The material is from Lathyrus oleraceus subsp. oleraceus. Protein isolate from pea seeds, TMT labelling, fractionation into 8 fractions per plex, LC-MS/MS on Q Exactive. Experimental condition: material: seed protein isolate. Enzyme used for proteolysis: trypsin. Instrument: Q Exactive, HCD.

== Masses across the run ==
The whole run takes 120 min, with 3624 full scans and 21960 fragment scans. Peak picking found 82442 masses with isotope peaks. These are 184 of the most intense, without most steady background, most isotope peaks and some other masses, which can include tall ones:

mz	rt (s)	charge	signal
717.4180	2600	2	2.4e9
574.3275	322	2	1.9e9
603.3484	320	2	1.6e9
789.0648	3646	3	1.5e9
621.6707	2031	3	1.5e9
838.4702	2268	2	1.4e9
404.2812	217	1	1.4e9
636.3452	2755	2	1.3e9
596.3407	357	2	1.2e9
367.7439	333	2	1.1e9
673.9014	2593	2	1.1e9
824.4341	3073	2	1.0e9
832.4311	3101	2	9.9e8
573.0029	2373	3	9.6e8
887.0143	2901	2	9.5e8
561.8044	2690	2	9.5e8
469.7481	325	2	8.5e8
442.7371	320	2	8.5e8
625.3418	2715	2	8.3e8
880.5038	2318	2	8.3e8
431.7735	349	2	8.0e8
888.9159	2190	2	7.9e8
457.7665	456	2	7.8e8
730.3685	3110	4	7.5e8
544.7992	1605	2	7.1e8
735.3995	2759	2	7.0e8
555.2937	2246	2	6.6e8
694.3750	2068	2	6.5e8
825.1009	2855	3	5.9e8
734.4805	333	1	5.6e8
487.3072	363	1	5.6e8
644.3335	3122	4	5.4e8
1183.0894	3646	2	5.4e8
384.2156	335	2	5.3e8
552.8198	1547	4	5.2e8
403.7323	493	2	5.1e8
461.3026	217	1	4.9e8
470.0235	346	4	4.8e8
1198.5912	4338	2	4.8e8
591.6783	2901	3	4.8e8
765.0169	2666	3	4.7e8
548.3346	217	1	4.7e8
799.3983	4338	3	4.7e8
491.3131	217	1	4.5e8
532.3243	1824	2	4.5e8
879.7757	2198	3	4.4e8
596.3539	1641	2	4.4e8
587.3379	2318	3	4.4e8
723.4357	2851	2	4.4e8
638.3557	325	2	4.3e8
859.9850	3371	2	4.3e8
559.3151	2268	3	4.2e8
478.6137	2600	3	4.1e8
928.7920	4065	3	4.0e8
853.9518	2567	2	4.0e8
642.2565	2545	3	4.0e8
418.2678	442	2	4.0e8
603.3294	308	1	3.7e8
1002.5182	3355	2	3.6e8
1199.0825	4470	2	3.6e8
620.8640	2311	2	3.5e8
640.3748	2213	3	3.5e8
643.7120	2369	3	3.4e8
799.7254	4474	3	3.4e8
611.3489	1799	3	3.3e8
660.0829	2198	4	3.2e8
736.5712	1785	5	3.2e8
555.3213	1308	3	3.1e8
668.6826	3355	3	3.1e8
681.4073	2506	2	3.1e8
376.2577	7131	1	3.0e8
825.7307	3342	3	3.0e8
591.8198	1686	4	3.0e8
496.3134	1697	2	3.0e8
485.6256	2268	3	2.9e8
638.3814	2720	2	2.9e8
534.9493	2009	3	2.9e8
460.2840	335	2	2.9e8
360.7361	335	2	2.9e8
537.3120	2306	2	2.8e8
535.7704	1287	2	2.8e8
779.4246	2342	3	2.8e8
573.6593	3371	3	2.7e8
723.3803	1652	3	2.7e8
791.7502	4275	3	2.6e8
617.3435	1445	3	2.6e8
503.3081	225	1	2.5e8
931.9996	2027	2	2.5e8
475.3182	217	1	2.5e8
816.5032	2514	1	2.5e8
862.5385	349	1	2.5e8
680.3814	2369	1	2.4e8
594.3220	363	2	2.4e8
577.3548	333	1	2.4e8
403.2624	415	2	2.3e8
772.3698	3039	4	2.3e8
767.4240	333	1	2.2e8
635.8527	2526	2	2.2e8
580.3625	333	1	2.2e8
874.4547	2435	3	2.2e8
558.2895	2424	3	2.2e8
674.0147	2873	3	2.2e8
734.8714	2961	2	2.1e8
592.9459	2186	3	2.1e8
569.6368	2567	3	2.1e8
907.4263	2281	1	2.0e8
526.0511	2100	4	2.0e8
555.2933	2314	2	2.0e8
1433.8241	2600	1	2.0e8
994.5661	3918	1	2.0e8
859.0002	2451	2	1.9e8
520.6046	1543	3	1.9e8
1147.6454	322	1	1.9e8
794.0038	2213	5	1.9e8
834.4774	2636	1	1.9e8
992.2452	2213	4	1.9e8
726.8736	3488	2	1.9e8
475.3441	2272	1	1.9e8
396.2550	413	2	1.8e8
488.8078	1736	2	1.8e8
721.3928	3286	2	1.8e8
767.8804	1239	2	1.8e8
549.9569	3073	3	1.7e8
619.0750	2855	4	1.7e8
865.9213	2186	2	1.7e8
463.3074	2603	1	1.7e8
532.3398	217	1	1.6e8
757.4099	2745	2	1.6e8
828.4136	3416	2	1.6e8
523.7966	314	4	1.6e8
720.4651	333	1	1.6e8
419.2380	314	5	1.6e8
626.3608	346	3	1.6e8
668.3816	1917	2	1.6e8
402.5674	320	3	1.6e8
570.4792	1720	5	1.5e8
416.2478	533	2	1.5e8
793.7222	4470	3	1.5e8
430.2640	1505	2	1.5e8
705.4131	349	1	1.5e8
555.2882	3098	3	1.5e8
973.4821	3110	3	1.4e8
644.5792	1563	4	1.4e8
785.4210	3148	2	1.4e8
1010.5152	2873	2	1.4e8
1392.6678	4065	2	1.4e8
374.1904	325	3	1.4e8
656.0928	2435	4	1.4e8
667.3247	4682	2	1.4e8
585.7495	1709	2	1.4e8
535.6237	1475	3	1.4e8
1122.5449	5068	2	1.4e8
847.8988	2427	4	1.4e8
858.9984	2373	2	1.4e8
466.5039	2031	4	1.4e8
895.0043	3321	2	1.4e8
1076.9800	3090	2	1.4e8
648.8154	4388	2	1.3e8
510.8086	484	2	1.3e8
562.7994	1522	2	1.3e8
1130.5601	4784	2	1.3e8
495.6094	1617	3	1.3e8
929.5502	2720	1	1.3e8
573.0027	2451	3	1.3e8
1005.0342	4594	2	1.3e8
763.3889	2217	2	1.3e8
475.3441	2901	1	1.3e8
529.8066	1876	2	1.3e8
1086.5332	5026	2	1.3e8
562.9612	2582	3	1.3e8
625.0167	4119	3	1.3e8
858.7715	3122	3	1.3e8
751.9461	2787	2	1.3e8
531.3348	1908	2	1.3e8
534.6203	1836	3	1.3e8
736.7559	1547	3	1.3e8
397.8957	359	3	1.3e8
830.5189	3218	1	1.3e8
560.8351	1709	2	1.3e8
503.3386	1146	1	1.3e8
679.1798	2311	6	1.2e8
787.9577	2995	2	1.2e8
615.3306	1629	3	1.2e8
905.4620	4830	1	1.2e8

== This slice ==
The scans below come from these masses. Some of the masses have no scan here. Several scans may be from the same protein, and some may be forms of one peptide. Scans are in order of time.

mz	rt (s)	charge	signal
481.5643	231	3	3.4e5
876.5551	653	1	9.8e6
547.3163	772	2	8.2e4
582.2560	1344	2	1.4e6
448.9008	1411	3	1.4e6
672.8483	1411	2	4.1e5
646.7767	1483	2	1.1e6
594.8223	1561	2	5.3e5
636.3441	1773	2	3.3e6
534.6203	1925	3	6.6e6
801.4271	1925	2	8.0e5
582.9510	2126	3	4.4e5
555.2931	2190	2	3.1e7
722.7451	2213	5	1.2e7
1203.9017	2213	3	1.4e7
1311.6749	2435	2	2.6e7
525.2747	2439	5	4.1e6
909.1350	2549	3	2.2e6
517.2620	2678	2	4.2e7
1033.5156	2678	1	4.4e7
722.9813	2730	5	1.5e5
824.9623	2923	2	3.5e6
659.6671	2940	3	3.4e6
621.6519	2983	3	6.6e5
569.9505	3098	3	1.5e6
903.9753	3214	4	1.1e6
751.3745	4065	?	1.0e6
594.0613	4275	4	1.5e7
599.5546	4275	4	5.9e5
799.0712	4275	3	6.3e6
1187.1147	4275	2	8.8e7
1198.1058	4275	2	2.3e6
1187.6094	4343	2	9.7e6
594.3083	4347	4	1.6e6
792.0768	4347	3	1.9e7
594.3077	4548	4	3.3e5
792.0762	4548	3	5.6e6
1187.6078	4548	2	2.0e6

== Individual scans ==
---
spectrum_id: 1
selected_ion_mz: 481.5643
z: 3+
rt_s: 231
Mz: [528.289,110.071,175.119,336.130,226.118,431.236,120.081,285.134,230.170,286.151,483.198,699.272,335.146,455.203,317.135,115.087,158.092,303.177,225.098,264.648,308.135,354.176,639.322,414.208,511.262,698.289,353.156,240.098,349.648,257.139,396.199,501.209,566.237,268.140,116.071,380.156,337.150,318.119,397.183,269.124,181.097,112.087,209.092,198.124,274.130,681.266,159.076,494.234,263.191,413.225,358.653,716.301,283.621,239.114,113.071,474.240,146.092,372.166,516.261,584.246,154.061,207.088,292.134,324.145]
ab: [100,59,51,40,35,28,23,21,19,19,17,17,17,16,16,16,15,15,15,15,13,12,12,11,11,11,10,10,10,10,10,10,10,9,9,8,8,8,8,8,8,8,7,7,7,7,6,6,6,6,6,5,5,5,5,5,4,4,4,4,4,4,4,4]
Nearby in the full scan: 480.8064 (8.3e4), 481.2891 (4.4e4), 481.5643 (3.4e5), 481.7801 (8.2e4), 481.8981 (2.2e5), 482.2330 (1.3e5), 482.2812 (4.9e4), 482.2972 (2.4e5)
Suggested sequence: QSHFTDAQPQQR
Confidence in the match: 0.99
Source protein: a variant or close relative of Vicilin (P13918)
What each peak is:
immonium H: 110.071
immonium R-NH3: 112.087
immonium F: 120.081
y1-NH3+: 158.092
y1+: 175.119
internal QP-CO: 198.124
internal SH-H2O: 207.088
internal SH: 225.098
internal QP: 226.118
internal HF-CO: 257.139
y4++: 264.648
internal HF: 285.134
y2-NH3+: 286.151
b5-H2O++: 292.134
y2+: 303.177
b3-H2O+: 335.146
b3-NH3+: 336.130
b6-H2O++: 349.648
b3+: 353.156
internal QPQ: 354.176
b6++: 358.653
internal SHF: 372.166
y3-H2O+: 413.225
y3-NH3+: 414.208
y3+: 431.236
b4-NH3+: 483.198
internal HFTD: 501.209
y4-NH3+: 511.262
y4+: 528.289
b5-NH3+: 584.246
y5-NH3+: 639.322
b6-H2O+: 698.289
b6-NH3+: 699.272
b6+: 716.301

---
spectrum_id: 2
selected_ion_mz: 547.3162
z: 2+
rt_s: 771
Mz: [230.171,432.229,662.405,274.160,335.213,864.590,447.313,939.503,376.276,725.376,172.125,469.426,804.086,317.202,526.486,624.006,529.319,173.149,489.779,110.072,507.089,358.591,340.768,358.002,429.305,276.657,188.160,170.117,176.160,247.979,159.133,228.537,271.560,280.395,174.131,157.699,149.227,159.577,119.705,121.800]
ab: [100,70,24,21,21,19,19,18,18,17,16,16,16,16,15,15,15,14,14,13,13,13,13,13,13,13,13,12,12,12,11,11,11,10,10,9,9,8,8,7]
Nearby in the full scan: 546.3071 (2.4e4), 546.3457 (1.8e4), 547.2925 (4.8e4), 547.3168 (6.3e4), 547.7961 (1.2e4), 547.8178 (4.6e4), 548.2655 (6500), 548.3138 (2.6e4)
Suggested sequence: (tmt)-SDGSAAK(tmt)
Confidence in the match: 0.50
Next best: anything else [0.50]
Source protein: Large ribosomal subunit protein uL23m (KIW84_052711, A0A9D4WSG7), if the peptide is right
What each peak is:
intact tag: 230.171
b1+: 317.202
y1+: 376.276
y2-H2O+: 429.305
b2+: 432.229
y2+: 447.313
y5+: 662.405

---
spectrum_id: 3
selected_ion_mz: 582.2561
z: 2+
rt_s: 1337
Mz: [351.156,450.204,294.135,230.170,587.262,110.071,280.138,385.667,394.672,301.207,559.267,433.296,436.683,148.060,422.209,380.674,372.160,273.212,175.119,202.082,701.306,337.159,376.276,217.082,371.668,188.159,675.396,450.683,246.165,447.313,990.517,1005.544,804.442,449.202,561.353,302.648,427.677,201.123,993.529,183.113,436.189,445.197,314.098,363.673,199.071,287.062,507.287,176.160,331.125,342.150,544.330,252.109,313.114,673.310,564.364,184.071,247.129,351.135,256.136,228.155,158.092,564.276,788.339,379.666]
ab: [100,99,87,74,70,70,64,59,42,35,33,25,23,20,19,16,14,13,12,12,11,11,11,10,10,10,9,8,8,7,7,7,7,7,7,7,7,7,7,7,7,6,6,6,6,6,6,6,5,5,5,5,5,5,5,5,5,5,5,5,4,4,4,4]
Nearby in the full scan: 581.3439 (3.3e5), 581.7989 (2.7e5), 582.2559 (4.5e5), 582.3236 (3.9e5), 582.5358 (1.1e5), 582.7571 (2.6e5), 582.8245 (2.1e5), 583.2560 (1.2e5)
Suggested sequence: [+229.1629]-AC[+45.9877]HNSEVE
Confidence in the match: 0.80
Next best: anything else [0.20]
Source protein: Seed trypsin/chymotrypsin inhibitor TI5-72 (TI572, Q41066) (or a close relative), if the peptide is right
What each peak is:
immonium H: 110.071
y1+: 148.060
internal NS-H2O: 184.071
internal SE-H2O: 199.071
internal NS: 202.082
internal SE: 217.082
intact tag: 230.170
y2+: 247.129
internal HN: 252.109
a1+: 273.212
internal C[+45.9877]H: 287.062
b1+: 301.207
internal NSE-H2O: 313.114
internal NSE: 331.125
b4-H2O++: 342.150
b4++: 351.156
b5-H2O++: 385.667
b5++: 394.672
a2+: 422.209
y4-H2O+: 445.197
b2+: 450.204
b6-NH3++: 450.683
a3+: 559.267
b3+: 587.262
a4+: 673.310
b4+: 701.306
b5+: 788.339

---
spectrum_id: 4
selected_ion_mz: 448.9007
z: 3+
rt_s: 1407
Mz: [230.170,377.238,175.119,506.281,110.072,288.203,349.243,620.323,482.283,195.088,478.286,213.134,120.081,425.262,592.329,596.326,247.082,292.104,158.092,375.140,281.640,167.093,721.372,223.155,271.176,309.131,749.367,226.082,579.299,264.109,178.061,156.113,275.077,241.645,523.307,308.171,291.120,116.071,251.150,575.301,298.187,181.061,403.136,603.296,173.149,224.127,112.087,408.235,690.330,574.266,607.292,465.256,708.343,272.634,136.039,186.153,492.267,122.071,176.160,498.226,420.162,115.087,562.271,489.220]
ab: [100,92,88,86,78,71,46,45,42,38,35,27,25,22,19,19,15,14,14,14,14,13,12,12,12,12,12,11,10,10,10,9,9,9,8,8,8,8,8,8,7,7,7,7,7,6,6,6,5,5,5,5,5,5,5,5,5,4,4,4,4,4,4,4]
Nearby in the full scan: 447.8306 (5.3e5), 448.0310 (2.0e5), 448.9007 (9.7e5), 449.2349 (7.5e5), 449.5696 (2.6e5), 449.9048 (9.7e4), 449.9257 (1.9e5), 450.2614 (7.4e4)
Suggested sequence: (tmt)-FENENGHIR
Confidence in the match: 0.99
Source protein: Vicilin (P13918) (or a close relative)
What each peak is:
immonium H: 110.072
immonium R-NH3: 112.087
immonium F: 120.081
y1-NH3+: 158.092
internal GH-CO: 167.093
y1+: 175.119
internal GH: 195.088
y3++: 213.134
internal HI-CO: 223.155
intact tag: 230.170
y4++: 241.645
internal HI: 251.150
y2-NH3+: 271.176
y2+: 288.203
internal GHI: 308.171
internal NGH: 309.131
a1+: 349.243
b1+: 377.238
y3-NH3+: 408.235
y3+: 425.262
y4-NH3+: 465.256
a2+: 478.286
y4+: 482.283
b2+: 506.281
y5-NH3+: 579.299
a3+: 592.329
y5+: 596.326
b3-NH3+: 603.296
b3+: 620.323
y6-NH3+: 708.343
a4+: 721.372
b4+: 749.367

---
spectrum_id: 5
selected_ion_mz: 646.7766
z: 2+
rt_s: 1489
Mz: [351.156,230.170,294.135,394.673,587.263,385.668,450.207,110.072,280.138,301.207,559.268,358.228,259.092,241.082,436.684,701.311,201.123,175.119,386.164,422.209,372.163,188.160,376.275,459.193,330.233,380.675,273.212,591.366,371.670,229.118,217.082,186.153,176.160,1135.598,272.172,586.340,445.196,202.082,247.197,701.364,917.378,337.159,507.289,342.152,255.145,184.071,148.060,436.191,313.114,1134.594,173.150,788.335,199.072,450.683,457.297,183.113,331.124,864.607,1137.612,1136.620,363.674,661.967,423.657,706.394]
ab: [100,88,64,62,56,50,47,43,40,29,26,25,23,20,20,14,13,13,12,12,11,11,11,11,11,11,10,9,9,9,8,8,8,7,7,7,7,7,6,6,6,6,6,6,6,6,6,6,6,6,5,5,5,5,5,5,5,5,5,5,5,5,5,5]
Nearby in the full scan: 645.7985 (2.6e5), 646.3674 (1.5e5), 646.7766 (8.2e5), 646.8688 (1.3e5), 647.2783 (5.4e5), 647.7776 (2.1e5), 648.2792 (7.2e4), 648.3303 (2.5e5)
Suggested sequence: [+229.1629]-AC[+45.9877]HNSEVEE
Confidence in the match: 0.75
Next best: anything else [0.25]
Source protein: Seed trypsin/chymotrypsin inhibitor TI5-72 (TI572, Q41066) (or a close relative), if the peptide is right
What each peak is:
immonium H: 110.072
y1+: 148.060
internal NS-H2O: 184.071
internal SE-H2O: 199.072
internal EV-CO: 201.123
internal NS: 202.082
internal SE: 217.082
internal EV: 229.118
intact tag: 230.170
y2-H2O+: 259.092
a1+: 273.212
b1+: 301.207
internal NSE-H2O: 313.114
internal NSE: 331.124
b4-H2O++: 342.152
b4++: 351.156
b5-H2O++: 385.668
b5++: 394.673
a2+: 422.209
internal SEVE: 445.196
b2+: 450.207
b6-NH3++: 450.683
b6++: 459.193
a3+: 559.268
b3+: 587.263
b4+: 701.311
b5+: 788.335
b6+: 917.378

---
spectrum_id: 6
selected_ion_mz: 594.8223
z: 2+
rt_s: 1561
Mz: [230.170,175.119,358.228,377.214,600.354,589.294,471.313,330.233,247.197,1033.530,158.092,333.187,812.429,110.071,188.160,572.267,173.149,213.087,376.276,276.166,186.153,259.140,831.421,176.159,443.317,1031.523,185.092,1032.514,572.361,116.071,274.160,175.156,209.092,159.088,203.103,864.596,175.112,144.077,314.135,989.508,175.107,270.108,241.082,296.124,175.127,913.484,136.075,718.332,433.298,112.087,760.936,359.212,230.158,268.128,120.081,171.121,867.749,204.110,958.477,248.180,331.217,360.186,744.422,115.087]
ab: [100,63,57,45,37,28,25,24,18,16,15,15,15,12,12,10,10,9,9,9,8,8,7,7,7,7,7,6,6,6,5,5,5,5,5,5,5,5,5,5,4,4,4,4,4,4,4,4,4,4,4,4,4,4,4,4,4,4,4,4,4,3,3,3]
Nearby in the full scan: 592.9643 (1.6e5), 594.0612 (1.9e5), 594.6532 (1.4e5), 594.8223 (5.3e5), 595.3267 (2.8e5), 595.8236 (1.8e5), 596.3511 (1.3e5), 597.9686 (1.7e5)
Suggested sequence: (tmt)-QIEPDTTR
Confidence in the match: 0.90
Source protein: Serine/threonine-protein phosphatase (KIW84_023429, A0A9D4YCY2)
What each peak is:
immonium R-NH3: 112.087
y1-NH3+: 158.092
internal TT-CO: 175.107
y1+: 175.119
internal PD-CO: 185.092
internal TT: 203.103
internal PD: 213.087
intact tag: 230.170
y2-NH3+: 259.140
y2+: 276.166
internal PDT-H2O: 296.124
internal PDT: 314.135
a1+: 330.233
b1+: 358.228
y3-NH3+: 360.186
y3+: 377.214
a2+: 443.317
b2+: 471.313
y5-NH3+: 572.267
a3+: 572.361
y5+: 589.294
b3+: 600.354
y6+: 718.332
b5+: 812.429
y7+: 831.421
b6+: 913.484

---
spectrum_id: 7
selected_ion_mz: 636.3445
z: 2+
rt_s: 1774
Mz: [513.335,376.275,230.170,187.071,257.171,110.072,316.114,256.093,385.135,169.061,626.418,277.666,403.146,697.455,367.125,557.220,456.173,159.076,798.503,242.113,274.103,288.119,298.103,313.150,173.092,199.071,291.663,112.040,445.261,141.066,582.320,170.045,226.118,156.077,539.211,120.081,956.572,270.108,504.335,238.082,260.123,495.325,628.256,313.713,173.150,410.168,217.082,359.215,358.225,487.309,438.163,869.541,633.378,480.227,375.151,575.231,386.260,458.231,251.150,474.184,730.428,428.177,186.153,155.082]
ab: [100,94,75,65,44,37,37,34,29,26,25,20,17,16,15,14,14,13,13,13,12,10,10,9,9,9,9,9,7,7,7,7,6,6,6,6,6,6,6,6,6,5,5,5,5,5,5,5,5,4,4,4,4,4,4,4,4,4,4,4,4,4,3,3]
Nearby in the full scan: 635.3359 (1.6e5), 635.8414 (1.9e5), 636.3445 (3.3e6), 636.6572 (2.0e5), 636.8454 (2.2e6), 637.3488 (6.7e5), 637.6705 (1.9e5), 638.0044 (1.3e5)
Suggested sequence: (ac)-SGESATAIHK(tmt)
Confidence in the match: 0.99
Source protein: CCHC-type domain-containing protein (KIW84_063955, A0A9D4WBE7)
What each peak is:
immonium H: 110.072
internal AT-H2O: 155.082
a2+: 159.076
b2-H2O+: 169.061
internal AT: 173.092
b2+: 187.071
internal ES-H2O: 199.071
internal ES: 217.082
intact tag: 230.170
internal SAT-H2O: 242.113
internal IH: 251.150
internal GES-H2O: 256.093
internal SAT: 260.123
internal GES: 274.103
a3+: 288.119
b3-H2O+: 298.103
b3+: 316.114
a4+: 375.151
y1+: 376.275
b4-H2O+: 385.135
b4+: 403.146
b5-H2O+: 456.173
b5+: 474.184
y2-H2O+: 495.325
y2+: 513.335
b6-H2O+: 557.220
b6+: 575.231
y3+: 626.418
b7-H2O+: 628.256
y4+: 697.455
y5+: 798.503
y6+: 869.541
y7+: 956.572

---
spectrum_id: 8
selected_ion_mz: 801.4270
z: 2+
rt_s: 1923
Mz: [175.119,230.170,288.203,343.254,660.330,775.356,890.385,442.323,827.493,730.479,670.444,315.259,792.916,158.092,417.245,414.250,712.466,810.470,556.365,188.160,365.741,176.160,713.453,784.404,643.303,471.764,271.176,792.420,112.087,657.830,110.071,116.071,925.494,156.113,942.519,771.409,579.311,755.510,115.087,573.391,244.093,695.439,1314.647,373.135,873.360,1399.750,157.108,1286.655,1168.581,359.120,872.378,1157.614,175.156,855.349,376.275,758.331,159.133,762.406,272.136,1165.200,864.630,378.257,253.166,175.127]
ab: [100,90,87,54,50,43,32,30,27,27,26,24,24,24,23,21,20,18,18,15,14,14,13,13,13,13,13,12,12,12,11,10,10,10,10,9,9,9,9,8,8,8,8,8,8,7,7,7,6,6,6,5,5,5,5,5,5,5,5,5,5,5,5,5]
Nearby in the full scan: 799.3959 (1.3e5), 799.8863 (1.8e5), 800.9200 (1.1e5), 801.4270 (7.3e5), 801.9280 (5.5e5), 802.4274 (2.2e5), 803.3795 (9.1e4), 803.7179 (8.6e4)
Suggested sequence: (tmt)-LVNRDDNEELR
Confidence in the match: 0.99
Source protein: Vicilin (P13918)
What each peak is:
immonium R-NH3: 112.087
y1-H2O+: 157.108
y1-NH3+: 158.092
y1+: 175.119
intact tag: 230.170
internal NE: 244.093
y2-NH3+: 271.176
internal RD: 272.136
y2+: 288.203
a1+: 315.259
b1+: 343.254
internal DNE: 359.120
internal NEE: 373.135
b5++: 414.250
y3+: 417.245
b2+: 442.323
b6++: 471.764
b3+: 556.365
y5-NH3+: 643.303
b9++: 657.830
y5+: 660.330
b4-NH3+: 695.439
b4+: 712.466
y6-NH3+: 758.331
y6+: 775.356
prec-H2O++: 792.420
prec-NH3++: 792.916
b5-NH3+: 810.470
b5+: 827.493
y7-H2O+: 872.378
y7-NH3+: 873.360
y7+: 890.385
b6-NH3+: 925.494
b6+: 942.519
b8-NH3+: 1168.581
a9+: 1286.655
b9+: 1314.647

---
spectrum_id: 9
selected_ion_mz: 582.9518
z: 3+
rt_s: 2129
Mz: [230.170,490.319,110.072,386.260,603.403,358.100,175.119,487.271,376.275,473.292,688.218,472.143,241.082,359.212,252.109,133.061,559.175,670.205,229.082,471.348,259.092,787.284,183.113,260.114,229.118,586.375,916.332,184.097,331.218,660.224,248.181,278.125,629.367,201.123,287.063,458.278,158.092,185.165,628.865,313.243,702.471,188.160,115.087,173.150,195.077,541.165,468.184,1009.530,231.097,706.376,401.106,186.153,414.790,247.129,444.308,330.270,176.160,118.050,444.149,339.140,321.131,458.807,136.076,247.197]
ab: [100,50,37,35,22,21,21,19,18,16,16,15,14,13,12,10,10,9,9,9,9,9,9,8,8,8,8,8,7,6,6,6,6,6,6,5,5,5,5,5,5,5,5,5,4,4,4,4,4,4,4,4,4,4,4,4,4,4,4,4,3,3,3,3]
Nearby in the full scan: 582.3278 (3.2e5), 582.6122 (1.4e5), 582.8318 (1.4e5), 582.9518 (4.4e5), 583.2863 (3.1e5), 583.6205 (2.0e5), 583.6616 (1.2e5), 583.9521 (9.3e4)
Suggested sequence: AC[+45.9877]HNSEVEEVIK[+229.1629]N
Confidence in the match: 0.90
Source protein: Seed trypsin/chymotrypsin inhibitor TI5-72 (TI572, Q41066) (or a close relative)
What each peak is:
immonium H: 110.072
y1+: 133.061
intact tag: 230.170
internal HNS-H2O: 321.131
internal HNS: 339.140
b3+: 358.100
internal C[+45.9877]HN: 401.106
a4+: 444.149
internal HNSE: 468.184
b4+: 472.143
y2-NH3+: 473.292
y2+: 490.319
b5-H2O+: 541.165
b5+: 559.175
y3-NH3+: 586.375
y3+: 603.403
a6+: 660.224
b6-H2O+: 670.205
b6+: 688.218
y4+: 702.471
b7+: 787.284
b8+: 916.332

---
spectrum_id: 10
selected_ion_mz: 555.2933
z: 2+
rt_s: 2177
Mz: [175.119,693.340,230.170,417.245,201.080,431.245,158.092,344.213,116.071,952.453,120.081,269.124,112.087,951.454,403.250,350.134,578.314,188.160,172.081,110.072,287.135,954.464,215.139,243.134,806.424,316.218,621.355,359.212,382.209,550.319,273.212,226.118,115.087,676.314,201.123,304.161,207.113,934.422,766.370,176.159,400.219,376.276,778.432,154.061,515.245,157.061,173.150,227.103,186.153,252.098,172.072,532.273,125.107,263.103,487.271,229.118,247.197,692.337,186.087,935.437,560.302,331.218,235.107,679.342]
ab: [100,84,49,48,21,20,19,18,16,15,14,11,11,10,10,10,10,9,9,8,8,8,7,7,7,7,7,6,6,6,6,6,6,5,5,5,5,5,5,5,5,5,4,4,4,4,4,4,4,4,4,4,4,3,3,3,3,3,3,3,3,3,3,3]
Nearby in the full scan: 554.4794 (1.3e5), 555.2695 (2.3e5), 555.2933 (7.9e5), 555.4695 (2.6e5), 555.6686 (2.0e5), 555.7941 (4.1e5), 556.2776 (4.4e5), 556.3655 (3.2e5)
Suggested sequence: (tmt)-NSFN(deam)LER
Confidence in the match: 0.50
Next best: (tmt)-NSFN(deam)IER [0.50]
Leucine and isoleucine cannot be told apart here.
Source protein: Vicilin (P13918)
What each peak is, taking the likeliest candidate:
immonium R-NH3: 112.087
immonium F: 120.081
y1-NH3+: 158.092
y1+: 175.119
internal N(deam)L-CO: 201.123
internal SF-CO: 207.113
internal LE-CO: 215.139
internal N(deam)L: 229.118
intact tag: 230.170
internal SF: 235.107
internal LE: 243.134
internal FN(deam): 263.103
y2-NH3+: 287.135
y2+: 304.161
a1+: 316.218
b1+: 344.213
internal SFN(deam): 350.134
y3-NH3+: 400.219
a2+: 403.250
y3+: 417.245
b2+: 431.245
y4-NH3+: 515.245
y4+: 532.273
a3+: 550.319
b3-H2O+: 560.302
b3+: 578.314
b4-NH3+: 676.314
y5+: 679.342
b4+: 693.340
y6+: 766.370
a5+: 778.432
b5+: 806.424

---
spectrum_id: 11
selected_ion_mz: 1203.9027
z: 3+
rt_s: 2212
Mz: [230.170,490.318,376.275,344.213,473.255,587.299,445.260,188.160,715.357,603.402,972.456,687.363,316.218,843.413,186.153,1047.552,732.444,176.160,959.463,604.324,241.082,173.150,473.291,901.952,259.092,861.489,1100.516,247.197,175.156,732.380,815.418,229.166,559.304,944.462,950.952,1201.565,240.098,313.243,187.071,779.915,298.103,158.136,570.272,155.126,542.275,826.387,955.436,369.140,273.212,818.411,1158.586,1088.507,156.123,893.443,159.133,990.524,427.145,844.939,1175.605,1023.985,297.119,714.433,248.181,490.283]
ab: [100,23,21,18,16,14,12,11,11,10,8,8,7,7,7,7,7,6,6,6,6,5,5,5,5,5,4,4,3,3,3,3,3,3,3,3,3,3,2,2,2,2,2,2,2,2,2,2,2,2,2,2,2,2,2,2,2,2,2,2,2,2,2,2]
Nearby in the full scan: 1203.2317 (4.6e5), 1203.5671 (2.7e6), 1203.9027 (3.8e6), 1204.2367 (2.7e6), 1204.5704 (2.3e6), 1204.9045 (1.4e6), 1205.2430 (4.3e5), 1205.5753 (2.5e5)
Suggested sequence: (tmt)-NENQQEQTK(tmt)EDDEEEEQGEEEINK(tmt) as its M+1 isotope
Confidence in the match: 0.99
Source protein: a variant or close relative of Vicilin (P13918)
What each peak is:
internal GE: 187.071
intact tag: 230.170
internal EE-H2O: 241.082
internal EE: 259.092
a1+: 316.218
b1+: 344.213
y1+: 376.275
a2+: 445.260
b2+: 473.255
y2-NH3+: 473.291
y2+: 490.318
a3+: 559.304
b3-NH3+: 570.272
b3+: 587.299
y3+: 603.402
a4+: 687.363
y4-H2O+: 714.433
b4+: 715.357
y4+: 732.444
b9++: 779.915
a5+: 815.418
b5-NH3+: 826.387
b5+: 843.413
y5+: 861.489
b11-NH3++: 893.443
b11++: 901.952
a6+: 944.462
b12-NH3++: 950.952
b6-NH3+: 955.436
b12++: 959.463
b6+: 972.456
y6+: 990.524
b13++: 1023.985
y7+: 1047.552
b14++: 1088.507
b7+: 1100.516
y8-NH3+: 1158.586
y8+: 1175.605
b8+: 1201.565

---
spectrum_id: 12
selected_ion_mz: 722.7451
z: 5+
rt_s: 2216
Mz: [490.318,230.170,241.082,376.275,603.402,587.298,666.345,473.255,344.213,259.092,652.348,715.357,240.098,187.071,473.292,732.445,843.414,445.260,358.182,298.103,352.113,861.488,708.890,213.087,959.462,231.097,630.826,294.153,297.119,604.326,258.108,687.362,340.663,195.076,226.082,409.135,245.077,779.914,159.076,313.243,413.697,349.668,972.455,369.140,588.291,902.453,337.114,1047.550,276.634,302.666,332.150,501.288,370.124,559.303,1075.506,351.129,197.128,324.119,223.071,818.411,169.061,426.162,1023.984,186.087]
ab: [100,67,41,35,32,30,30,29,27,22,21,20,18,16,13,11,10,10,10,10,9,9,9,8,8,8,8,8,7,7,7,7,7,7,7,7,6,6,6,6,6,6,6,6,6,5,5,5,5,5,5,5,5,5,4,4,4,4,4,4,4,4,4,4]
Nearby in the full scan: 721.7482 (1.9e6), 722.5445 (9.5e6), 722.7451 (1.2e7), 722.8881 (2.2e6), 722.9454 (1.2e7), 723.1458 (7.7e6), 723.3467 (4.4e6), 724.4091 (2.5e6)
Suggested sequence: (tmt)-NENQQEQTK(tmt)EDDEEEEQGEEEINK(tmt) as its M+1 isotope
Confidence in the match: 0.98
Source protein: a variant or close relative of Vicilin (P13918)
What each peak is:
internal GE-CO: 159.076
internal GE-H2O: 169.061
internal QG: 186.087
internal GE: 187.071
intact tag: 230.170
internal EE-CO: 231.097
internal QE-H2O: 240.098
internal EE-H2O: 241.082
internal ED: 245.077
internal QE: 258.108
internal EE: 259.092
b1+: 344.213
y1+: 376.275
a2+: 445.260
b2+: 473.255
y2-NH3+: 473.292
y2+: 490.318
a3+: 559.303
b3+: 587.298
y3+: 603.402
a4+: 687.362
b4+: 715.357
y4+: 732.445
b9++: 779.914
b5+: 843.414
y5+: 861.488
b12++: 959.462
b6+: 972.455
b13++: 1023.984
y7+: 1047.550

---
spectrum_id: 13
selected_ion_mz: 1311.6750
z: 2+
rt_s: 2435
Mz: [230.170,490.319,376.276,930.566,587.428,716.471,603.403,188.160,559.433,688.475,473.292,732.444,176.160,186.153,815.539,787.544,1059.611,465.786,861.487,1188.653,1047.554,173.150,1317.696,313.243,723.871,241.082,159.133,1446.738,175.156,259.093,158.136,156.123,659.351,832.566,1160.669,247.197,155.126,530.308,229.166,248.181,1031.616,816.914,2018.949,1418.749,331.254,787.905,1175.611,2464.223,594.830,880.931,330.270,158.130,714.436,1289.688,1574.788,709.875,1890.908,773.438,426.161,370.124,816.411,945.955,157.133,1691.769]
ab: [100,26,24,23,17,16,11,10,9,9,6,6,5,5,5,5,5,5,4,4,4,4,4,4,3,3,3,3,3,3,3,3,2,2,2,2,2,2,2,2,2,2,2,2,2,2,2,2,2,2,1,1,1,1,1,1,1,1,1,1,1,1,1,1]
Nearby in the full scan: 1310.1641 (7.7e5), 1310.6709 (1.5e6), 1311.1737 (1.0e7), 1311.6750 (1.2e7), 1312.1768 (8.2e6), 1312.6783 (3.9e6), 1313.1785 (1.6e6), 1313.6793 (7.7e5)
Suggested sequence: (tmt)-K(tmt)EVDEEEEQGEEEINK(tmt) as its M+1 isotope
Confidence in the match: 0.99
Source protein: a variant or close relative of Vicilin (P13918)
What each peak is:
intact tag: 230.170
internal EE-H2O: 241.082
internal EE: 259.093
y1+: 376.276
y2-NH3+: 473.292
y2+: 490.319
a1+: 559.433
b1+: 587.428
y3+: 603.403
a2+: 688.475
y4-H2O+: 714.436
b2+: 716.471
b8++: 723.871
y4+: 732.444
a3+: 787.544
b9++: 787.905
b3+: 815.539
b10++: 816.411
b10++ 13C: 816.914
y5+: 861.487
b11++: 880.931
b4+: 930.566
a5+: 1031.616
y7+: 1047.554
b5+: 1059.611
y8+: 1175.611
b6+: 1188.653
b7+: 1317.696
a8+: 1418.749
b8+: 1446.738
b9+: 1574.788
y12+: 1691.769
b13+: 2018.949

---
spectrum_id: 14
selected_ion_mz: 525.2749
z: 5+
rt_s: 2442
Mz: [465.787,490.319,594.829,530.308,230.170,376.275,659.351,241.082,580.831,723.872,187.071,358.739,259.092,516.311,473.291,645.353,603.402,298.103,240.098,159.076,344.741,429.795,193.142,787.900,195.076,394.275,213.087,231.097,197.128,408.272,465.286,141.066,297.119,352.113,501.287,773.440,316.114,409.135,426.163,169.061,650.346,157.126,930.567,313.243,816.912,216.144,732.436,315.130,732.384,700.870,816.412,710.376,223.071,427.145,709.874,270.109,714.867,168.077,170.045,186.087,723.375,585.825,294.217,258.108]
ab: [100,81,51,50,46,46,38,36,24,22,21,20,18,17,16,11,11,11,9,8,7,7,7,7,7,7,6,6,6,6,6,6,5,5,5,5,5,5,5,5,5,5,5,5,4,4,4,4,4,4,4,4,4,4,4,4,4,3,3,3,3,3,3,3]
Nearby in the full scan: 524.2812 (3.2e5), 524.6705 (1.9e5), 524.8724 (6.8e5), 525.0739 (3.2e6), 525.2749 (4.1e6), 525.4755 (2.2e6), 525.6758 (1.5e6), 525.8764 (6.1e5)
Suggested sequence: (tmt)-K(tmt)EVDEEEEQGEEEINK(tmt) as its M+1 isotope
Confidence in the match: 0.99
Source protein: a variant or close relative of Vicilin (P13918)
What each peak is:
internal GE-CO: 159.076
internal GE-H2O: 169.061
internal QG: 186.087
internal GE: 187.071
intact tag: 230.170
internal EE-CO: 231.097
internal EQ-H2O: 240.098
internal EE-H2O: 241.082
internal EQ: 258.108
internal EE: 259.092
b1++: 294.217
internal EQG-H2O: 297.119
internal GEE-H2O: 298.103
internal EQG: 315.130
internal GEE: 316.114
b2++: 358.739
y1+: 376.275
b3++: 408.272
b4++: 465.787
y2-NH3+: 473.291
y2+: 490.319
b5++: 530.308
b6-H2O++: 585.825
b6++: 594.829
y3+: 603.402
b7-H2O++: 650.346
b7++: 659.351
b8-H2O++: 714.867
b8++: 723.872
b9++: 787.900
b10++: 816.412
b10++ 13C: 816.912
b4+: 930.567

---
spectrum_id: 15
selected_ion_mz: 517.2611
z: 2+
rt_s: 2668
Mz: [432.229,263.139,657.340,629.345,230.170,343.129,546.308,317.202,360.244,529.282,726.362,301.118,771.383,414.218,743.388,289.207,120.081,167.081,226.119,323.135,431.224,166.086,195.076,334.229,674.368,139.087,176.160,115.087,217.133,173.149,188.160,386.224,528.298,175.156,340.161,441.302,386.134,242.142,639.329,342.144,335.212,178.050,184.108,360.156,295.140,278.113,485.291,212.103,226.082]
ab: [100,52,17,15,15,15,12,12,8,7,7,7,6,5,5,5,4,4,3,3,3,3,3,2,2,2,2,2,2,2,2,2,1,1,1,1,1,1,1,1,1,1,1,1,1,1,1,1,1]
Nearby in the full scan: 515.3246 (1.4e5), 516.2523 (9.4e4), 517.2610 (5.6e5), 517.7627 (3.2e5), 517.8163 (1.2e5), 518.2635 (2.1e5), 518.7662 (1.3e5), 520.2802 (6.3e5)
Suggested sequence: (tmt)-SDPQNPF
Confidence in the match: 0.99
Source protein: Vicilin (P13918)
What each peak is:
immonium F: 120.081
y1+: 166.086
internal NP-CO: 184.108
internal NP: 212.103
internal PQ: 226.119
intact tag: 230.170
y2+: 263.139
a1+: 289.207
b1+: 317.202
internal PQN: 340.161
y3-NH3+: 360.156
b2-H2O+: 414.218
b2+: 432.229
b3+: 529.282
a4+: 629.345
b4-H2O+: 639.329
b4+: 657.340
a5+: 743.388
b5+: 771.383

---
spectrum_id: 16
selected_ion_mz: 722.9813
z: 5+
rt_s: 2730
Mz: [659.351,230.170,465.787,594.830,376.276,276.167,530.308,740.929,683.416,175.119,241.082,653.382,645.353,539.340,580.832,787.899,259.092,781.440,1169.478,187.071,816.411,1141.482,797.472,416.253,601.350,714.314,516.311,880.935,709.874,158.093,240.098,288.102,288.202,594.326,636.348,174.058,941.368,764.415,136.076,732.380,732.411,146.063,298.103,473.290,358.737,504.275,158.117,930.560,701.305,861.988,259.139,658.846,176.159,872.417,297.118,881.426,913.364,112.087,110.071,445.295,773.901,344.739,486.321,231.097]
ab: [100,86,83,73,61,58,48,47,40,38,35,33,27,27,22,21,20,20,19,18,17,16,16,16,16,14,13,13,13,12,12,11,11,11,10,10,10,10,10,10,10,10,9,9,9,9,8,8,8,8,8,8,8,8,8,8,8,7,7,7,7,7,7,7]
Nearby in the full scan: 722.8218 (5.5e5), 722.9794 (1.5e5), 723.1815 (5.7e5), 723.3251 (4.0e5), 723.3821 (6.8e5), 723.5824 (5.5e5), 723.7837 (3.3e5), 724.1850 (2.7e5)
Suggested sequence: (tmt)-K(tmt)EVDEEEEQGEEEINK(tmt)QVQNYK(tmt)
Confidence in the match: 0.99
Source protein: a variant or close relative of Vicilin (P13918)
What each peak is:
immonium Y: 136.076
internal GE: 187.071
intact tag: 230.170
internal EE-CO: 231.097
internal EE-H2O: 241.082
internal EE: 259.092
b2++: 358.737
y1+: 376.276
b4++: 465.787
internal K(tmt)Q: 486.321
b5++: 530.308
y2+: 539.340
b6++: 594.830
y3+: 653.382
b7++: 659.351
y7++: 683.416
y4-NH3+: 764.415
y4+: 781.440
b9++: 787.899
b10++: 816.411
b11-NH3++: 872.417
b11++: 880.935
b4+: 930.560

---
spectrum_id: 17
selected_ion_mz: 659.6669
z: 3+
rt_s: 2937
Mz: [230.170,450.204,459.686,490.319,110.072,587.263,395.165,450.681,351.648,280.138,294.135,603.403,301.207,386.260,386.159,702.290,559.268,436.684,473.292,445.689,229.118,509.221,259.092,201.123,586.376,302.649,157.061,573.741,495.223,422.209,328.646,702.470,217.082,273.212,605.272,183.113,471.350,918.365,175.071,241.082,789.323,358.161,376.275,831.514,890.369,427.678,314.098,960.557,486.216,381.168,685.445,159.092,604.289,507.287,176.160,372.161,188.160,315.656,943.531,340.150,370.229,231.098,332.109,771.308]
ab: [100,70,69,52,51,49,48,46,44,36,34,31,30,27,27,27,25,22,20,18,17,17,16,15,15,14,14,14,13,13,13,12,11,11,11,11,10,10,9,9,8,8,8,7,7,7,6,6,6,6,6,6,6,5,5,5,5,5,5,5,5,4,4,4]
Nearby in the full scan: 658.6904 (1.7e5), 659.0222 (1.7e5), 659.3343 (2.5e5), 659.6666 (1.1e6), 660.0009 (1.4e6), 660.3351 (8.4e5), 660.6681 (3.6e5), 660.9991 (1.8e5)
Compared with scan 9, this peptide measures about 230.15 Da heavier. The peaks in common include scan 9's y2+, y3+ and y4+. Shifted by that mass: that scan's b4+ to 702.290, b5+ to 789.323, b6+ to 918.365.
Suggested sequence: [+229.1629]-AC[+45.9877]HN[+0.9840]SEVEEVIK[+229.1629]N
Confidence in the match: 0.90
Source protein: Seed trypsin/chymotrypsin inhibitor TI5-72 (TI572, Q41066) (or a close relative)
What each peak is:
immonium H: 110.072
internal EV-CO: 201.123
internal SE: 217.082
internal EV: 229.118
intact tag: 230.170
internal EE-CO: 231.098
internal EE-H2O: 241.082
internal EE: 259.092
a1+: 273.212
b3++: 294.135
b1+: 301.207
internal N[+0.9840]SE-H2O: 314.098
internal N[+0.9840]SE: 332.109
internal EVE-H2O: 340.150
b4++: 351.648
internal EVE: 358.161
b5-H2O++: 386.159
b5++: 395.165
a2+: 422.209
b2+: 450.204
b6-H2O++: 450.681
b6++: 459.686
internal IK[+229.1629]: 471.350
y2-NH3+: 473.292
y2+: 490.319
b7++: 509.221
a3+: 559.268
b8++: 573.741
y3-NH3+: 586.376
b3+: 587.263
y3+: 603.403
y4-NH3+: 685.445
b4+: 702.290
y4+: 702.470
b5-H2O+: 771.308
b5+: 789.323
y5+: 831.514
a6+: 890.369
b6+: 918.365
y6-NH3+: 943.531
y6+: 960.557

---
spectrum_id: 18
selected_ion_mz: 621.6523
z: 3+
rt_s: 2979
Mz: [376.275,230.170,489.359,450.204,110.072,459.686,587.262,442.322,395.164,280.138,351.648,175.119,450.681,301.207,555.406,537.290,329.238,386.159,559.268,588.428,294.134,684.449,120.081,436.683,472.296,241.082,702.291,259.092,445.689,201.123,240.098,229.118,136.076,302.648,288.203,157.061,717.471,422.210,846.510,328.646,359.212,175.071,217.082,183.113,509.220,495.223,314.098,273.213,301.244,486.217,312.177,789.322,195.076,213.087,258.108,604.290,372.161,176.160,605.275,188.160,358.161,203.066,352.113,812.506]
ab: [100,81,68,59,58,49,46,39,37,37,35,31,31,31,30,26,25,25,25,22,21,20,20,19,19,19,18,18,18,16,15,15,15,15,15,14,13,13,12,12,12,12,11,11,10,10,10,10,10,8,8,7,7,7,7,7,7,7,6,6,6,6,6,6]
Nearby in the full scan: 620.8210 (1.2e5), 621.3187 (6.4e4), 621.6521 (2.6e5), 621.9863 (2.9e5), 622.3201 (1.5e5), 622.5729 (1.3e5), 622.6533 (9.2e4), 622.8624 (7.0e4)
Compared with scan 17, this peptide measures about 114.04 Da lighter. Shared peaks include scan 17's b3+, b3++, b4+, b4++, b5+, b5++, b6++ and b7++. Shifted by that mass: that scan's y2+ to 376.275 (y1+ here), y3+ to 489.359 (y2+ here), y4+ to 588.428 (y3+ here), y5+ to 717.471 (y4+ here), y6+ to 846.510 (y5+ here).
Suggested sequence: [+229.1629]-AC[+45.9877]HN[+0.9840]SEVEEVIK[+229.1629]
Confidence in the match: 0.90
Source protein: Seed trypsin/chymotrypsin inhibitor TI5-72 (TI572, Q41066) (or a close relative)
What each peak is:
immonium H: 110.072
internal N[+0.9840]S-CO: 175.071
internal EV-CO: 201.123
internal N[+0.9840]S: 203.066
internal SE: 217.082
internal EV: 229.118
intact tag: 230.170
internal EE-H2O: 241.082
internal EE: 259.092
a1+: 273.213
b3++: 294.134
b1+: 301.207
b4++: 351.648
internal EVE: 358.161
y1+: 376.275
b5-H2O++: 386.159
b5++: 395.164
a2+: 422.210
b2+: 450.204
b6-H2O++: 450.681
b6++: 459.686
y2+: 489.359
b7++: 509.220
a3+: 559.268
b3+: 587.262
y3+: 588.428
b4+: 702.291
y4+: 717.471
b5+: 789.322
y5+: 846.510

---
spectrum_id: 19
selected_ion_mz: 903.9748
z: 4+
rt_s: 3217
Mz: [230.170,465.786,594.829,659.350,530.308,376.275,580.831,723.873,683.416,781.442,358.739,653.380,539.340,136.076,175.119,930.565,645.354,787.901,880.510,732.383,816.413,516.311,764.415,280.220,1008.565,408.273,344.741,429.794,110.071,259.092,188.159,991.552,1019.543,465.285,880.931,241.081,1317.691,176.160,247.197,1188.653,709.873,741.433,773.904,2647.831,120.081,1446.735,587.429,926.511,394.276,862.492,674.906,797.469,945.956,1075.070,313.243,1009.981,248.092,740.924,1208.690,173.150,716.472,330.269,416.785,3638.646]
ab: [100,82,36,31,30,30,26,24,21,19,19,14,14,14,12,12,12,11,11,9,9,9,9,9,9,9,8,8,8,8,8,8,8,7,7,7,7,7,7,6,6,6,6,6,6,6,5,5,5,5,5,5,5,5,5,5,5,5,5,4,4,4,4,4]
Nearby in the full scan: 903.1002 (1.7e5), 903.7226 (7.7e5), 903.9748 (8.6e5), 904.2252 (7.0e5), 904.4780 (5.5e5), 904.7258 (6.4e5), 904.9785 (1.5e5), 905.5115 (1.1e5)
Suggested sequence: (tmt)-K(tmt)EVDEEEEQGEEEIN(deam)K(tmt)QVQNYK(tmt) as its M+1 isotope
Confidence in the match: 0.90
Source protein: a variant or close relative of Vicilin (P13918)
What each peak is:
immonium Y: 136.076
intact tag: 230.170
internal EE-H2O: 241.081
internal EE: 259.092
b2++: 358.739
y1+: 376.275
b3++: 408.273
b4++: 465.786
b5++: 530.308
y2+: 539.340
b1+: 587.429
b6++: 594.829
y3+: 653.380
b7++: 659.350
y7-NH3++: 674.906
y7++: 683.416
b2+: 716.472
b8++: 723.873
y8++: 740.924
y4-NH3+: 764.415
y4+: 781.442
b9++: 787.901
y9++: 797.469
b10++: 816.413
y5+: 880.510
b11++: 880.931
y11++: 926.511
b4+: 930.565
y6-NH3+: 991.552
y6+: 1008.565
b13++: 1009.981
y13++: 1019.543
y14-NH3++: 1075.070
b6+: 1188.653
b7+: 1317.691
b8+: 1446.735

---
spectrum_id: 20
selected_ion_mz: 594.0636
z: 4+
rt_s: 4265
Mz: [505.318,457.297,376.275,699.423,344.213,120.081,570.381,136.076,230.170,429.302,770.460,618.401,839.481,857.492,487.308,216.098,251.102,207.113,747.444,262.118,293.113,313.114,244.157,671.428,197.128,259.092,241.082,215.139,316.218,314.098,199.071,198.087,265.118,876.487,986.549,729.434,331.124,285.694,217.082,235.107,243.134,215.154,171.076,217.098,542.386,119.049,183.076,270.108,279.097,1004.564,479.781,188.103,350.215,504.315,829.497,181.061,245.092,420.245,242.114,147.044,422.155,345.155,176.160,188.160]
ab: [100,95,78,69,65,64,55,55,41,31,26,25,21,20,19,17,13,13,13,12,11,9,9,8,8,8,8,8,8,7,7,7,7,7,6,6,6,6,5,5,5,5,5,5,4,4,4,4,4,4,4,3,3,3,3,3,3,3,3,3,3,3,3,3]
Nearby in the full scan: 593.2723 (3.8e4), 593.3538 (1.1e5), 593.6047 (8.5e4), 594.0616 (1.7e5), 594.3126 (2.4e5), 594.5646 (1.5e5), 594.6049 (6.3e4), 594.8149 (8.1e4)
Suggested sequence: (tmt)-NILEASFNTDYEEIEK(tmt)
Confidence in the match: 0.99
Source protein: Vicilin (P13918)
What each peak is:
immonium F: 120.081
immonium Y: 136.076
internal NT-CO: 188.103
internal NT-H2O: 198.087
internal TD-H2O: 199.071
internal SF-CO: 207.113
internal LE-CO: 215.139
internal NT: 216.098
internal TD: 217.082
internal SF-H2O: 217.098
intact tag: 230.170
internal SF: 235.107
internal EE-H2O: 241.082
internal LE: 243.134
y2-H2O++: 244.157
internal DY-CO: 251.102
internal EE: 259.092
internal FN: 262.118
internal YE-CO: 265.118
internal DY: 279.097
internal YE: 293.113
internal NTD-H2O: 313.114
a1+: 316.218
internal NTD: 331.124
b1+: 344.213
y1+: 376.275
internal YEE: 422.155
a2+: 429.302
b2+: 457.297
y2-H2O+: 487.308
y2+: 505.318
a3+: 542.386
b3+: 570.381
y3+: 618.401
a4+: 671.428
b4+: 699.423
y4-H2O+: 729.434
y4+: 747.444
b5+: 770.460
a6+: 829.497
b6-H2O+: 839.481
b6+: 857.492
y5+: 876.487
b7-H2O+: 986.549
b7+: 1004.564

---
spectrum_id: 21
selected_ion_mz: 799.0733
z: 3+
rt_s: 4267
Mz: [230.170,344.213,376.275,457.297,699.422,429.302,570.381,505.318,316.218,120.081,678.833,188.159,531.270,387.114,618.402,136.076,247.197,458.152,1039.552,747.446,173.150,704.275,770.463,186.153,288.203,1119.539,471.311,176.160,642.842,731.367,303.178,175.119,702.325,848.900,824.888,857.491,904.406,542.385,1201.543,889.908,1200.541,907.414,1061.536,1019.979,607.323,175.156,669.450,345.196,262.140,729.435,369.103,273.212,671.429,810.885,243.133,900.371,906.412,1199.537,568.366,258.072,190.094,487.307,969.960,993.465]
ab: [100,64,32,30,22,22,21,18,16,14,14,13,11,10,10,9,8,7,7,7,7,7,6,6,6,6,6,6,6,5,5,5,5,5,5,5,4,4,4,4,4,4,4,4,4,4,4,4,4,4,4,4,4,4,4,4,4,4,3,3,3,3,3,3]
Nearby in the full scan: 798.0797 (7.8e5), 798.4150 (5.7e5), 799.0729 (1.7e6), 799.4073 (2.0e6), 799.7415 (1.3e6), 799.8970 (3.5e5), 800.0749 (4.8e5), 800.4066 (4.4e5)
Relative to scan 20, this peptide measures about 21.97 Da heavier. Recurring here: that scan's b3+, b4+, b5+, b6+, y1+, y2+, y3+ and y4+.
Suggested sequence: (tmt)-NILEASFNTDYEEIEK(tmt), carrying a sodium ion in place of a proton (+21.982 Da) at an undetermined site
Confidence in the match: 0.90
Source protein: Vicilin (P13918)
What each peak is:
immonium F: 120.081
immonium Y: 136.076
intact tag: 230.170
internal LE: 243.133
a1+: 316.218
b1+: 344.213
y1+: 376.275
a2+: 429.302
b2+: 457.297
y2-H2O+: 487.307
y2+: 505.318
a3+: 542.385
b3+: 570.381
y3+: 618.402
a4+: 671.429
b4+: 699.422
y4-H2O+: 729.435
y4+: 747.446
b5+: 770.463
y12++: 848.900
b6+: 857.491
y13-H2O++: 904.406
y14++: 969.960
y6+: 1039.552

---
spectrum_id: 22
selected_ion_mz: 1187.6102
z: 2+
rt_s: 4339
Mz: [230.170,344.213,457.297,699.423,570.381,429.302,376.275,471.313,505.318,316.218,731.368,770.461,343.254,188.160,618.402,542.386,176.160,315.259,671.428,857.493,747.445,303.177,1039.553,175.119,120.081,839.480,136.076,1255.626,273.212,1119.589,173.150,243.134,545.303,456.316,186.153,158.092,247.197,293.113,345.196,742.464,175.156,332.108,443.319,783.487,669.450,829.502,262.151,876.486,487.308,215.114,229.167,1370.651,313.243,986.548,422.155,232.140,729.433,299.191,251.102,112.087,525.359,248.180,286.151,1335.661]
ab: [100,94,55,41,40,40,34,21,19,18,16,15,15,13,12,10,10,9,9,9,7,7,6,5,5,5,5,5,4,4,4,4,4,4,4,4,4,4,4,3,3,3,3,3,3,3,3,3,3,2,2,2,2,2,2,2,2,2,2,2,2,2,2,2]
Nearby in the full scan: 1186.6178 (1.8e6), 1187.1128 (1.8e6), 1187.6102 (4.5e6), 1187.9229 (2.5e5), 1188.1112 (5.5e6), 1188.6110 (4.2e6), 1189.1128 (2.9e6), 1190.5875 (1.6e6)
Relative to scan 20, the neutral mass is about 0.98 Da heavier. Shared peaks include that scan's b4+, b5+, b6+, y1+, y2+, y3+, y4+ and y5+.
Suggested sequence: (tmt)-NILEASFN(deam)TDYEEIEK(tmt)
Confidence in the match: 0.99
Source protein: Vicilin (P13918)
What each peak is:
immonium F: 120.081
immonium Y: 136.076
intact tag: 230.170
internal LE: 243.134
internal YE: 293.113
a1+: 316.218
internal N(deam)TD: 332.108
b1+: 344.213
y1+: 376.275
internal YEE: 422.155
a2+: 429.302
b2+: 457.297
y2-H2O+: 487.308
y2+: 505.318
a3+: 542.386
b3+: 570.381
y3+: 618.402
a4+: 671.428
b4+: 699.423
y4-H2O+: 729.433
a5+: 742.464
y4+: 747.445
b5+: 770.461
a6+: 829.502
b6-H2O+: 839.480
b6+: 857.493
y5+: 876.486
b7-H2O+: 986.548
y6+: 1039.553
b8+: 1119.589
y8+: 1255.626
b10+: 1335.661
y9+: 1370.651

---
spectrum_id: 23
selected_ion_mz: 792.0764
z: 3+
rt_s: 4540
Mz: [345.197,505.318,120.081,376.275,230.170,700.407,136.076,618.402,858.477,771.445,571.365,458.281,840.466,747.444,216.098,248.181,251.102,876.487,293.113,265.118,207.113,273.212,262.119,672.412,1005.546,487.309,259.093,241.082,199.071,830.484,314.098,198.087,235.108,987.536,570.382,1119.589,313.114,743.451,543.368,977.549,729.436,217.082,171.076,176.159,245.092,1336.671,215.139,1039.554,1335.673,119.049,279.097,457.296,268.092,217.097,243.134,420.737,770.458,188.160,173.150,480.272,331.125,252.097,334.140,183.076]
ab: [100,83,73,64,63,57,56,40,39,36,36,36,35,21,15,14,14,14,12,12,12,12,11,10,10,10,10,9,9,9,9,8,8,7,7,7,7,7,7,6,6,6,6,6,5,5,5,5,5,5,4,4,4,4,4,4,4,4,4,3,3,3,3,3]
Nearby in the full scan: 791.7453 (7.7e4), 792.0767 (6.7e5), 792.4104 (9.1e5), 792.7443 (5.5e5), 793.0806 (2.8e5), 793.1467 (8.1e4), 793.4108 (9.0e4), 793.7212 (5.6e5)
The same neutral mass as scan 22, in a different charge state, but 3 min later. A modification may sit on another residue here, which would move the fragments between the two sites. Shared peaks include scan 22's b8+, b10+, y1+, y2+, y3+, y4+, y5+ and y6+.
Suggested sequence: (tmt)-N(deam)ILEASFNTDYEEIEK(tmt)
Confidence in the match: 0.99
Source protein: Vicilin (P13918)
What each peak is:
immonium F: 120.081
immonium Y: 136.076
internal NT-H2O: 198.087
internal TD-H2O: 199.071
internal SF-CO: 207.113
internal LE-CO: 215.139
internal NT: 216.098
internal TD: 217.082
internal SF-H2O: 217.097
intact tag: 230.170
internal SF: 235.108
internal EE-H2O: 241.082
internal LE: 243.134
internal DY-CO: 251.102
internal EE: 259.093
internal FN: 262.119
internal YE-CO: 265.118
internal DY: 279.097
internal YE: 293.113
internal NTD-H2O: 313.114
internal NTD: 331.125
b1+: 345.197
y1+: 376.275
b2+: 458.281
y2-H2O+: 487.309
y2+: 505.318
a3+: 543.368
b3+: 571.365
y3+: 618.402
a4+: 672.412
b4+: 700.407
y4-H2O+: 729.436
a5+: 743.451
y4+: 747.444
b5+: 771.445
a6+: 830.484
b6-H2O+: 840.466
b6+: 858.477
y5+: 876.487
a7+: 977.549
b7-H2O+: 987.536
b7+: 1005.546
y6+: 1039.554
b8+: 1119.589
b10+: 1335.673
b10+ 13C: 1336.671

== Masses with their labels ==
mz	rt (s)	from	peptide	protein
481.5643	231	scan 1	QSHFTDAQPQQR	a variant or close relative of Vicilin (P13918)
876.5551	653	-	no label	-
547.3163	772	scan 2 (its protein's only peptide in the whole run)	(tmt)-SDGSAAK(tmt) (uncertain)	Large ribosomal subunit protein uL23m (A0A9D4WSG7), if the peptide is right (rests on one peptide)
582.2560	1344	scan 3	[+229.1629]-AC[+45.9877]HNSEVE (uncertain)	TI572 (or a close relative), if the peptide is right
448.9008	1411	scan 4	(tmt)-FENENGHIR	Vicilin (P13918) (or a close relative)
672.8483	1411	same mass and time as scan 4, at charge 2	(tmt)-FENENGHIR	Vicilin (P13918) (or a close relative)
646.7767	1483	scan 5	[+229.1629]-AC[+45.9877]HNSEVEE (uncertain)	TI572 (or a close relative), if the peptide is right
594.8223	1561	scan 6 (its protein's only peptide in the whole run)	(tmt)-QIEPDTTR	Serine/threonine-protein phosphatase (A0A9D4YCY2) (rests on one peptide)
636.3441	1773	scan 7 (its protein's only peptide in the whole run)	(ac)-SGESATAIHK(tmt)	CCHC-type domain-containing protein (A0A9D4WBE7) (rests on one peptide)
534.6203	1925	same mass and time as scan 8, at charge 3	(tmt)-LVNRDDNEELR	Vicilin (P13918)
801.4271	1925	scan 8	(tmt)-LVNRDDNEELR	Vicilin (P13918)
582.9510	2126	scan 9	AC[+45.9877]HNSEVEEVIK[+229.1629]N	TI572 (or a close relative)
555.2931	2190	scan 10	(tmt)-NSFN(deam)LER (I or L uncertain)	Vicilin (P13918)
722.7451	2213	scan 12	(tmt)-NENQQEQTK(tmt)EDDEEEEQGEEEINK(tmt) as its M+1 isotope	a variant or close relative of Vicilin (P13918)
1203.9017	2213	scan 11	(tmt)-NENQQEQTK(tmt)EDDEEEEQGEEEINK(tmt) as its M+1 isotope	a variant or close relative of Vicilin (P13918)
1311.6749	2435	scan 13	(tmt)-K(tmt)EVDEEEEQGEEEINK(tmt) as its M+1 isotope	a variant or close relative of Vicilin (P13918)
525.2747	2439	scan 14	(tmt)-K(tmt)EVDEEEEQGEEEINK(tmt) as its M+1 isotope	a variant or close relative of Vicilin (P13918)
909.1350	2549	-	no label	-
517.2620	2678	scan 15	(tmt)-SDPQNPF	Vicilin (P13918)
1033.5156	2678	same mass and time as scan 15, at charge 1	(tmt)-SDPQNPF	Vicilin (P13918)
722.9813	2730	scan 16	(tmt)-K(tmt)EVDEEEEQGEEEINK(tmt)QVQNYK(tmt)	a variant or close relative of Vicilin (P13918)
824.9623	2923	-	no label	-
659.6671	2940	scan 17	[+229.1629]-AC[+45.9877]HN[+0.9840]SEVEEVIK[+229.1629]N	TI572 (or a close relative)
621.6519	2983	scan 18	[+229.1629]-AC[+45.9877]HN[+0.9840]SEVEEVIK[+229.1629]	TI572 (or a close relative)
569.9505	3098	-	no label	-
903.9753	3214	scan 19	(tmt)-K(tmt)EVDEEEEQGEEEIN(deam)K(tmt)QVQNYK(tmt) as its M+1 isotope	a variant or close relative of Vicilin (P13918)
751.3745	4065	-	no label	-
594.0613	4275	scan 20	(tmt)-NILEASFNTDYEEIEK(tmt)	Vicilin (P13918)
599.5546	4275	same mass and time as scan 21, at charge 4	(tmt)-NILEASFNTDYEEIEK(tmt) and a sodium ion in place of a proton (+21.982 Da), position not fixed by the fragments	Vicilin (P13918)
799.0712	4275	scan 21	(tmt)-NILEASFNTDYEEIEK(tmt) and a sodium ion in place of a proton (+21.982 Da), position not fixed by the fragments	Vicilin (P13918)
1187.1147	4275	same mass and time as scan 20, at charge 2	(tmt)-NILEASFNTDYEEIEK(tmt)	Vicilin (P13918)
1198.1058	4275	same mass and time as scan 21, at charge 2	(tmt)-NILEASFNTDYEEIEK(tmt) plus a sodium ion in place of a proton (+21.982 Da), site not determined	Vicilin (P13918)
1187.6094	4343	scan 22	(tmt)-NILEASFN(deam)TDYEEIEK(tmt)	Vicilin (P13918)
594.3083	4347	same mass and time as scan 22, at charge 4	(tmt)-NILEASFN(deam)TDYEEIEK(tmt)	Vicilin (P13918)
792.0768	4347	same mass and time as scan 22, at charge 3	(tmt)-NILEASFN(deam)TDYEEIEK(tmt)	Vicilin (P13918)
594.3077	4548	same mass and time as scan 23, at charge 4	(tmt)-N(deam)ILEASFNTDYEEIEK(tmt)	Vicilin (P13918)
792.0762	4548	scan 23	(tmt)-N(deam)ILEASFNTDYEEIEK(tmt)	Vicilin (P13918)
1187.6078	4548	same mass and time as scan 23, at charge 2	(tmt)-N(deam)ILEASFNTDYEEIEK(tmt)	Vicilin (P13918)

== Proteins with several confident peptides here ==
- Scans 1, 4, 8, 10, 11, 12, 13, 14, 15, 16, 19, 20, 21, 22 and 23: 9 peptides of Vicilin (P13918) or of its close relatives.
- Scans 9, 17 and 18: 2 peptides of Seed trypsin/chymotrypsin inhibitor TI5-72 (TI572, Q41066). These scans cover residues 102-114 of its 114 residues. Each could also come from a close relative. Scans 3 and 5 may belong here too.